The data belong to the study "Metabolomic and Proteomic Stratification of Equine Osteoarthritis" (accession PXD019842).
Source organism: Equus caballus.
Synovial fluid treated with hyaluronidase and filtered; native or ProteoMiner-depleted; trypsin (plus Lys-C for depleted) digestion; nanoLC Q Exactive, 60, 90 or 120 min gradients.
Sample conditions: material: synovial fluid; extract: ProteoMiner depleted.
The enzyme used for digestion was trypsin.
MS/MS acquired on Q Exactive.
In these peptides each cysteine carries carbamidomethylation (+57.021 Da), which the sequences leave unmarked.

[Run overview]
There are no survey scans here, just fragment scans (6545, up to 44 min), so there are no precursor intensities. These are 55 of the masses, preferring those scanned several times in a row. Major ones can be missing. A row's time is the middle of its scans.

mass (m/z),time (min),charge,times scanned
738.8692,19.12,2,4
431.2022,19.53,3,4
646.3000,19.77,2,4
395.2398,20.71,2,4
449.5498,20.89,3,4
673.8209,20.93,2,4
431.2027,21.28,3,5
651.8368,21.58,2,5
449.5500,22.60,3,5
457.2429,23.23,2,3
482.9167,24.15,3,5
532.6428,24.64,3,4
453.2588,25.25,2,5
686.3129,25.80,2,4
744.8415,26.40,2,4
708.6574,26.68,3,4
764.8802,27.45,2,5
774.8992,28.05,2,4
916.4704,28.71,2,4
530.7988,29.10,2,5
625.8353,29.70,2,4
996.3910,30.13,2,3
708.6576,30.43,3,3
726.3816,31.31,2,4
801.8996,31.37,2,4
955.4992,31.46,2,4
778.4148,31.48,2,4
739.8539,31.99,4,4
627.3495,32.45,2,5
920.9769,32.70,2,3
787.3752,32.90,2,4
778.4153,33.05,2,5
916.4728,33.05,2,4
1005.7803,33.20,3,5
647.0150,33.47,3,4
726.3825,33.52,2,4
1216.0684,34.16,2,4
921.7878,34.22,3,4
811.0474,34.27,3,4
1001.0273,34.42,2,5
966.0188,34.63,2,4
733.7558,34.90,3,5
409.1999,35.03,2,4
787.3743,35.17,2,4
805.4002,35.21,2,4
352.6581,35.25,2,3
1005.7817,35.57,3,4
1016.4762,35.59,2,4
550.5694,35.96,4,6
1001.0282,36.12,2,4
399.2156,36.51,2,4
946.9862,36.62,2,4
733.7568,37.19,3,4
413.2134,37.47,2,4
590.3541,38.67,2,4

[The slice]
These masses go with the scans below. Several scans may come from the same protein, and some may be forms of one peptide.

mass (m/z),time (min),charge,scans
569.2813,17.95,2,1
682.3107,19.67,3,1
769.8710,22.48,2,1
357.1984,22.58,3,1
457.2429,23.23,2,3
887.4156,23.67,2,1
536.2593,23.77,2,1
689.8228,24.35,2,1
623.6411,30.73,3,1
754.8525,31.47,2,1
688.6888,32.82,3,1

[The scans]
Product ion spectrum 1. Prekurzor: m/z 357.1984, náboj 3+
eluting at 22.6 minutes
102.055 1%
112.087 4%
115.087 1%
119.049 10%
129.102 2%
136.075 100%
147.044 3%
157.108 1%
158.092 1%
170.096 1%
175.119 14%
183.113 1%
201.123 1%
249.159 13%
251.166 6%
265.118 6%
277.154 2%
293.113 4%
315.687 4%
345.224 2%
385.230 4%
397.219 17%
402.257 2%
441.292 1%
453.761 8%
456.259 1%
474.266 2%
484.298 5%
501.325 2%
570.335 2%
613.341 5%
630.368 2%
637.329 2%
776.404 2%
Explained peaks:
102.055: imm E
112.087: imm R-NH3
136.075: imm Y
157.108: y1-H2O
158.092: y1-NH3
175.119: y1
249.159: a2
251.166: y4²⁺
265.118: YE-CO internal
277.154: b2
293.113: YE internal
315.687: y5²⁺
385.230: y3-NH3
397.219: y6²⁺
402.257: y3
453.761: y7²⁺
456.259: EVAR internal
484.298: y4-NH3
501.325: y4
613.341: y5-NH3
630.368: y5
776.404: y6-NH3
Sequence: YLYEVARR - 99%

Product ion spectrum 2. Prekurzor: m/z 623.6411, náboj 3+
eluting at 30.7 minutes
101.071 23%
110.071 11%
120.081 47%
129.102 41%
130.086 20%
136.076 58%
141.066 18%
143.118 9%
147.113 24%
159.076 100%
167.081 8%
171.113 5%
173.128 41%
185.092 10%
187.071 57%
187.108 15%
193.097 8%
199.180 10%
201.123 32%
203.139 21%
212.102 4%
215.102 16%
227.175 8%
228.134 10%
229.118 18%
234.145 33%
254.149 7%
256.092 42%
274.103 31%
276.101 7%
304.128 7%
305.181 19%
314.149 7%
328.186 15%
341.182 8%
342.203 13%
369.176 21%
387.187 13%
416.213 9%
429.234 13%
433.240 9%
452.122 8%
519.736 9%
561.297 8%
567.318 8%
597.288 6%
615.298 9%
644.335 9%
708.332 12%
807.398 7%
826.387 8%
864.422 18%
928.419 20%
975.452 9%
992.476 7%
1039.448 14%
Explained peaks:
101.071: imm Q
129.102: y1-H2O
130.086: y1-NH3
136.076: imm Y
147.113: y1
159.076: a2
173.128: SL-CO internal
187.071: b2
187.108: DV-CO internal
199.180: LL-CO internal
201.123: SL internal
215.102: DV internal
227.175: LL internal
228.134: VQ internal
229.118: LD internal
234.145: y2
256.092: b3-H2O
274.103: b3
276.101: M(ox)Q internal
305.181: y3
328.186: LDV internal
342.203: LLD internal
369.176: b4-H2O
387.187: b4
416.213: y4-NH3
429.234: SLLD internal
433.240: y4
519.736: y9-H2O²⁺
561.297: y5
597.288: b6-H2O
615.298: b6
644.335: y6-CH4SO
708.332: y6
807.398: y7-CH4SO
864.422: y8-CH4SO
928.419: y8
992.476: y9-CH4SO
1039.448: y9-NH3
Sequence: DASLLDVVQGYM(ox)QQASK - 99%

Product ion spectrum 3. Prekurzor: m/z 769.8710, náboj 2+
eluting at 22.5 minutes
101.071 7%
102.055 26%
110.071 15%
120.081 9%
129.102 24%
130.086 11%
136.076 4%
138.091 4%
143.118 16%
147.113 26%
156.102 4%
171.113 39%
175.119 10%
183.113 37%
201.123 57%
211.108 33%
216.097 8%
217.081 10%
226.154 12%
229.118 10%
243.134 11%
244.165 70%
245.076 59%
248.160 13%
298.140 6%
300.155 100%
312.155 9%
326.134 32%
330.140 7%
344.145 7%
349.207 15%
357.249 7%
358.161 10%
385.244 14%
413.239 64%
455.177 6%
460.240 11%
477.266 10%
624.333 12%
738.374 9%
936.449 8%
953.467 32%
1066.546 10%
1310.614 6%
Explained peaks:
101.071: imm Q
102.055: a1
120.081: imm F
129.102: y1-H2O
130.086: y1-NH3
147.113: y1
201.123: a2
211.108: b2-H2O
229.118: b2
248.160: y2
326.134: b3-H2O
330.140: SQN internal
344.145: b3
349.207: y3
358.161: DEL internal
455.177: b4-H2O
460.240: y4-NH3
477.266: y4
624.333: y5
738.374: y6
936.449: y8-NH3
953.467: y8
1066.546: y9
1310.614: y11
Sequence: EVDELSQNFQTTK - 99%

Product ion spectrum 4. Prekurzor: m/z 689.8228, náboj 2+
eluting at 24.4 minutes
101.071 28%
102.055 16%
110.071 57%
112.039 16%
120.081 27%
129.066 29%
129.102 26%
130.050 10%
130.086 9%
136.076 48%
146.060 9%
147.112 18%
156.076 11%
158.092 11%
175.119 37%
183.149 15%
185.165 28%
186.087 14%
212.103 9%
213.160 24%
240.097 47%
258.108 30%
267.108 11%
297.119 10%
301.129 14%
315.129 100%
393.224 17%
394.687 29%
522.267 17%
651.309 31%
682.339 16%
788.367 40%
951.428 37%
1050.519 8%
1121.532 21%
Explained peaks:
101.071: imm Q
102.055: a1
110.071: imm H
120.081: imm F
130.050: b1
136.076: imm Y
158.092: y1-NH3
175.119: y1
186.087: QG internal
240.097: b2-H2O
258.108: b2
267.108: HE internal
297.119: b3-H2O
301.129: YH internal
315.129: b3
393.224: y3
394.687: y6²⁺
522.267: y4
651.309: y5
788.367: y6
951.428: y7
1121.532: y9
Sequence: (ac)-SQGLYHEEFAR - 99%

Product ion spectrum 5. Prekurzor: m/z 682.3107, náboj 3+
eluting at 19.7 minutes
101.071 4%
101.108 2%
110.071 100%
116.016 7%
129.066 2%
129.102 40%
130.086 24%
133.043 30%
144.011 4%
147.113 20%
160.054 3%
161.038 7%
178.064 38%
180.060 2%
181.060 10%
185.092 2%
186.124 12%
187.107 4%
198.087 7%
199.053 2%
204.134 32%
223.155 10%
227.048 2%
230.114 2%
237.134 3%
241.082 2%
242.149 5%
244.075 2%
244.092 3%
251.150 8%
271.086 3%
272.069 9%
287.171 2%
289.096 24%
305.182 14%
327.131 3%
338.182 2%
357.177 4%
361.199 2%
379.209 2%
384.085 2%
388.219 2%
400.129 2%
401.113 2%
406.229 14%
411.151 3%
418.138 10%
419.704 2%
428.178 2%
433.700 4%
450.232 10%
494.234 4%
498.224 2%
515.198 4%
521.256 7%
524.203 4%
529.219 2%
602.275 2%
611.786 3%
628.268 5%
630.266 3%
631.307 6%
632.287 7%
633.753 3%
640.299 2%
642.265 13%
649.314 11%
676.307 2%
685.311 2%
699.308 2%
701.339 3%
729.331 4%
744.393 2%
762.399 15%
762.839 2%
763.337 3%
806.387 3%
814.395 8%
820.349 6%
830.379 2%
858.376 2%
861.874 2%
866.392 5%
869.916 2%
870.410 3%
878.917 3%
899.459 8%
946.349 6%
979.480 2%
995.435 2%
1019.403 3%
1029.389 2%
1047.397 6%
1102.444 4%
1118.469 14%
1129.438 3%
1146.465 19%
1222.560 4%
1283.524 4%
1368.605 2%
Explained peaks:
101.071: imm Q
101.108: imm K
110.071: imm H
129.102: y1-H2O
130.086: y1-NH3
133.043: a1
147.113: y1
186.124: y2-H2O
187.107: y2-NH3
204.134: y2
223.155: HI-CO internal
237.134: VH internal
242.149: IQ internal
244.092: QD internal
251.150: HI internal
271.086: b2-H2O
272.069: b2-NH3
287.171: y3-H2O
289.096: b2
305.182: y3
338.182: TVH internal
357.177: IQD internal
379.209: HIQ internal
388.219: y4-H2O
400.129: b3-H2O
401.113: b3-NH3
406.229: y4
418.138: b3
450.232: y8²⁺
494.234: HIQD internal
521.256: y5
524.203: b8²⁺
529.219: PCRD internal
630.266: PCRDT internal
631.307: y6-H2O
632.287: y6-NH3
633.753: b10-NH3²⁺
642.265: b10²⁺
649.314: y6
676.307: precursor-H2O³⁺
729.331: PCRDTV internal
744.393: y7-H2O
762.399: y7
762.839: b12²⁺
763.337: b12²⁺ 13C
814.395: y14²⁺
820.349: b13²⁺
861.874: b14-H2O²⁺
869.916: y15-H2O²⁺
870.410: y15-NH3²⁺
878.917: y15²⁺
899.459: y8
946.349: b7
1019.403: a8
1029.389: b8-H2O
1047.397: b8
1118.469: a9
1129.438: b9-NH3
1146.465: b9
1283.524: b10
Sequence: CQEPCRDTVHIQDTTGK - 99%

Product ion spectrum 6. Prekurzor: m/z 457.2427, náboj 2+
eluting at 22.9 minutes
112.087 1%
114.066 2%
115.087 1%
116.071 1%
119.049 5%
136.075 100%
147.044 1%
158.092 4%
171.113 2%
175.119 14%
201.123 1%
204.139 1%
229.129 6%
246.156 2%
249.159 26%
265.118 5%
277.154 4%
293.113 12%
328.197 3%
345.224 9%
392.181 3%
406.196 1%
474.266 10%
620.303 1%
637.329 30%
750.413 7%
Compared with scan 1, this peptide measures about 156.10 Da lighter. Recurring here: that scan's b2 and y1. Moved by the same mass: that scan's y3 to 246.156 (y2 here), y4 to 345.224 (y3 here), y5 to 474.266 (y4 here).
Explained peaks:
112.087: imm R-NH3
136.075: imm Y
158.092: y1-NH3
171.113: VA internal
175.119: y1
229.129: y2-NH3
246.156: y2
249.159: a2
265.118: YE-CO internal
277.154: b2
293.113: YE internal
328.197: y3-NH3
345.224: y3
392.181: YEV internal
406.196: LYE internal
474.266: y4
620.303: y5-NH3
637.329: y5
750.413: y6
Sequence: YLYEVAR - 99%

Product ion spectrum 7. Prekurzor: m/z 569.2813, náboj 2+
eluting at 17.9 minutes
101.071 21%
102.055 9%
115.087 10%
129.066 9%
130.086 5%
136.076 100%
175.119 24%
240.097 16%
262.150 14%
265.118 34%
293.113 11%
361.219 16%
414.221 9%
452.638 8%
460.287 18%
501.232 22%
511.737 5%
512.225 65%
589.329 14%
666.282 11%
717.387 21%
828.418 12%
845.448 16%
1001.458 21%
Explained peaks:
101.071: imm Q
102.055: imm E
136.076: imm Y
175.119: y1
262.150: y2
265.118: a2
293.113: b2
361.219: y3
414.221: y7-H2O²⁺
460.287: y4
589.329: y5
717.387: y6
828.418: y7-NH3
845.448: y7
Sequence: YEQQEVVSR - 99%

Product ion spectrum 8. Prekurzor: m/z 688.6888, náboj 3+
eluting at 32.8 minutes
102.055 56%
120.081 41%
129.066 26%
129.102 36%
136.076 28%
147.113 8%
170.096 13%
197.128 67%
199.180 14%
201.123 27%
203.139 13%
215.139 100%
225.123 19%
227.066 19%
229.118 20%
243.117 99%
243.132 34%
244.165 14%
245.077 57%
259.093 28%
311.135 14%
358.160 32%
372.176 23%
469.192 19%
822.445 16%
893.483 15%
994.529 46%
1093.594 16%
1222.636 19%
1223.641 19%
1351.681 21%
Explained peaks:
102.055: a1
129.102: y1-H2O
136.076: imm Y
147.113: y1
201.123: VT internal
215.139: a2
225.123: b2-H2O
227.066: ED-H2O internal
229.118: DI internal
243.132: b2
245.077: ED internal
259.093: EE internal
358.160: IED internal
372.176: b3
469.192: b4-H2O
822.445: y6
893.483: y7
994.529: y8
1093.594: y9
1222.636: y10
1223.641: y10 13C
1351.681: y11
Sequence: EIEDIIEEVTANYIREK - 99%

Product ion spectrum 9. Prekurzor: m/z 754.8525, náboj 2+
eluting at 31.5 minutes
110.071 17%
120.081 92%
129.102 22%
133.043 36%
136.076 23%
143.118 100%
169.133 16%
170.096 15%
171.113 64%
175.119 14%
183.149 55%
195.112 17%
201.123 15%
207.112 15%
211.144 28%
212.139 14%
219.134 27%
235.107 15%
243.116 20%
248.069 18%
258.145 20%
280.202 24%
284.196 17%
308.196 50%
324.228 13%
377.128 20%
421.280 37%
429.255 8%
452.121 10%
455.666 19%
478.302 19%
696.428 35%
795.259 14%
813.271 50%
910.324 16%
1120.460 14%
Explained peaks:
120.081: imm F
133.043: imm C(cam)
201.123: y2-H2O
207.112: a2
219.134: y2
235.107: b2
258.145: y3-H2O
284.196: ILG internal
308.196: PPI internal
324.228: PIL internal
377.128: b3-H2O
421.280: PPIL internal
478.302: PPILG internal
696.428: y7
795.259: b7-H2O
813.271: b7
910.324: b8
1120.460: b10
Sequence: FSCSSDEPPILGLS - 90%

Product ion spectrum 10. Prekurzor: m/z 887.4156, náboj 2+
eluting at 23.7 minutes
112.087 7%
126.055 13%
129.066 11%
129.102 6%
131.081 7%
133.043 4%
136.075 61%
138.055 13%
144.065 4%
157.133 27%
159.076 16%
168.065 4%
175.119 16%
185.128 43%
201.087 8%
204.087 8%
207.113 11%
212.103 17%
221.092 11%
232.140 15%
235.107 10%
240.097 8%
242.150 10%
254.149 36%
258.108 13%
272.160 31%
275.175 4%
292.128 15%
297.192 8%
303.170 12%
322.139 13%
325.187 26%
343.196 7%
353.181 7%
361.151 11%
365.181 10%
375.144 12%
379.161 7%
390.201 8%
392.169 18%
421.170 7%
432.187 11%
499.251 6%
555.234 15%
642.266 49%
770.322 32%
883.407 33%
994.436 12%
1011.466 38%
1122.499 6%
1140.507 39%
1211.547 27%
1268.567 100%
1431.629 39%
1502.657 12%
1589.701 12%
Explained peaks:
112.087: imm R-NH3
129.066: GA internal
131.081: AS-CO internal
133.043: imm C(cam)
136.075: imm Y
157.133: a2
159.076: AS internal
175.119: y1
185.128: b2
201.087: AE internal
207.113: AY-CO internal
221.092: YG internal
232.140: y2
235.107: AY internal
240.097: EQ-H2O internal
242.150: QL internal
254.149: b3-H2O
258.108: EQ internal
272.160: b3
292.128: AYG internal
322.139: SAY internal
325.187: b4-H2O
343.196: b4
361.151: QSY-H2O internal
375.144: y3-NH3
379.161: QSY internal
392.169: y3
421.170: YGAE internal
499.251: EQLQ internal
555.234: y4
642.266: y5
770.322: y6
883.407: y7
994.436: y8-NH3
1011.466: y8
1122.499: y9-H2O
1140.507: y9
1211.547: y10
1268.567: y11
1431.629: y12
1502.657: y13
1589.701: y14
Sequence: LASAYGAEQLQSYCGR - 99%

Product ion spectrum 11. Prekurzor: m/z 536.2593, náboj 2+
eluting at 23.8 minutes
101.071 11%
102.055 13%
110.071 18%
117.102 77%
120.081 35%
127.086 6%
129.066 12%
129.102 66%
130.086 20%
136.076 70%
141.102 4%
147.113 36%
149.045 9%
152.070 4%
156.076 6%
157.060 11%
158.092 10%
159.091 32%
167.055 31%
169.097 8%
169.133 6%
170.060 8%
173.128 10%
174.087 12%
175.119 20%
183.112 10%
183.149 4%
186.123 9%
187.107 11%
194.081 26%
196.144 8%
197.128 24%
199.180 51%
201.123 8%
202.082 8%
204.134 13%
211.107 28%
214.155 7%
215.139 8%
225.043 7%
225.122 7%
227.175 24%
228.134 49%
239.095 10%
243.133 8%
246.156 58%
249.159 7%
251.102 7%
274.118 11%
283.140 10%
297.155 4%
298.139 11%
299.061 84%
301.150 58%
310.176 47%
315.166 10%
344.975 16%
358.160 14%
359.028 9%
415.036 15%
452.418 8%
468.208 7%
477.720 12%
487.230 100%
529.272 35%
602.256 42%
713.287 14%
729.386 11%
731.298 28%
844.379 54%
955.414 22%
Explained peaks:
101.071: imm Q
102.055: imm E
129.102: y1-H2O
130.086: y1-NH3
147.113: y1
159.091: imm W
186.123: y2-H2O
187.107: y2-NH3
204.134: y2
211.107: b2-NH3
228.134: b2
283.140: y3-H2O
301.150: y3
358.160: LED internal
477.720: y8-H2O²⁺
487.230: y4
602.256: y5
713.287: y6-H2O
731.298: y6
844.379: y7
955.414: y8-NH3
Sequence: VQLEDWN(-nh3)GK - 75%

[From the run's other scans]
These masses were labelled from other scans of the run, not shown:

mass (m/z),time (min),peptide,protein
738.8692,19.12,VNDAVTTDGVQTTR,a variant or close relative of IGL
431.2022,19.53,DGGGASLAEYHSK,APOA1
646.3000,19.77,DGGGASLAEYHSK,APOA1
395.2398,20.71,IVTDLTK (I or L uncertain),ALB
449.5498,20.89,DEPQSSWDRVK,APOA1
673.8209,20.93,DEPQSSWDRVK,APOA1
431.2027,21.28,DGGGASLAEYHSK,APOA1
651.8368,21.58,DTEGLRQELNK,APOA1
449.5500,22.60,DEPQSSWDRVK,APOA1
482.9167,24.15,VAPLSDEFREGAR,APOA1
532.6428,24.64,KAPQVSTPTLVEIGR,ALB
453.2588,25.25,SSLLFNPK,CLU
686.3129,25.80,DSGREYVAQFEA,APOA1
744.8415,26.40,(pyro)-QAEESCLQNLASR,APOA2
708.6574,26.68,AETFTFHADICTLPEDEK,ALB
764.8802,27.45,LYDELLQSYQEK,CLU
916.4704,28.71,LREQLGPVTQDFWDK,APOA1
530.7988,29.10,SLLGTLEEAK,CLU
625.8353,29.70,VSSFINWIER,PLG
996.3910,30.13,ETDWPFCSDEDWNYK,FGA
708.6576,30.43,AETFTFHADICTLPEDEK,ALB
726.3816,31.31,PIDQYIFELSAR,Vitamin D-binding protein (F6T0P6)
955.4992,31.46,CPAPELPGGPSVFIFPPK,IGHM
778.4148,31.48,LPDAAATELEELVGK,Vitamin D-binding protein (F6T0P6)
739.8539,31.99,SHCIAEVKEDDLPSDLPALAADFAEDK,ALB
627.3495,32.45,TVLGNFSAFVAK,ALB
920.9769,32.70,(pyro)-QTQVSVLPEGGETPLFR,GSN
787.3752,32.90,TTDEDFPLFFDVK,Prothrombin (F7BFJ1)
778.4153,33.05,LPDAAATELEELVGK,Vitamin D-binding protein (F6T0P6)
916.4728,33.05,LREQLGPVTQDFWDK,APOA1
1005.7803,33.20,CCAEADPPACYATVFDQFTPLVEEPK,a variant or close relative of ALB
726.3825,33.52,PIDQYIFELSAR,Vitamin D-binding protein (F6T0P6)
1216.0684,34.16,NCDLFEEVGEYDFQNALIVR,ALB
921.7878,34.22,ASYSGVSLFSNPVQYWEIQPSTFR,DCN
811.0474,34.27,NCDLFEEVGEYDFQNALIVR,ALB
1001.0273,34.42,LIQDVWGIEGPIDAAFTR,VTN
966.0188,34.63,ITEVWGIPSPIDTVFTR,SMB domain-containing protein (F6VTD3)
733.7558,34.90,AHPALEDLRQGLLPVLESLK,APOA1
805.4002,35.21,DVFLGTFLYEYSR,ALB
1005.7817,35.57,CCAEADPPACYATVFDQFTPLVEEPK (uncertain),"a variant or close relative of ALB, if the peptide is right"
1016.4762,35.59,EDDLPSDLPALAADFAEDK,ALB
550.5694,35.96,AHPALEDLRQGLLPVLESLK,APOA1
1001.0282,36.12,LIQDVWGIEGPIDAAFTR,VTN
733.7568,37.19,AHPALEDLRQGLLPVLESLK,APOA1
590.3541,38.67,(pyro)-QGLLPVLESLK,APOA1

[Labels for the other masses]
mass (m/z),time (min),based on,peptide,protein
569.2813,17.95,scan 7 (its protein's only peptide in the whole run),YEQQEVVSR,DBNL (rests on one peptide)
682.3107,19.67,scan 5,CQEPCRDTVHIQDTTGK,FGG
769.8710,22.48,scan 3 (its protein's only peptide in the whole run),EVDELSQNFQTTK,NIBAN1 (rests on one peptide)
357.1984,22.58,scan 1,YLYEVARR,ALB
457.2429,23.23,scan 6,YLYEVAR,ALB
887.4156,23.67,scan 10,LASAYGAEQLQSYCGR,LGALS3BP
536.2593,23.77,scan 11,VQLEDWN(-nh3)GK (uncertain),"FGG, if the peptide is right"
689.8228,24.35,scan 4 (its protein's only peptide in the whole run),(ac)-SQGLYHEEFAR,SCIN (rests on one peptide)
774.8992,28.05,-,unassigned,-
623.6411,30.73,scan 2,DASLLDVVQGYM(ox)QQASK,APOC3
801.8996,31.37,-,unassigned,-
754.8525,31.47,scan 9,FSCSSDEPPILGLS,LGALS3BP
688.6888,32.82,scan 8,EIEDIIEEVTANYIREK,IQGAP2
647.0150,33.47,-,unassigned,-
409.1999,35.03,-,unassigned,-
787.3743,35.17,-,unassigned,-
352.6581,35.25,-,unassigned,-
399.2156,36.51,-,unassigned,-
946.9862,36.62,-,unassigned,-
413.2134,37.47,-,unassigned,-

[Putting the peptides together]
- Scans 1 and 6: 2 peptides of Albumin (ALB, P35747). These scans cover residues 161-168 of its 607 residues.
- Scans 9 and 10: 2 peptides of Galectin-3-binding protein (LGALS3BP, A0A3Q2I8H8). These scans cover residues 230-245 and 476-489 of its 567 residues.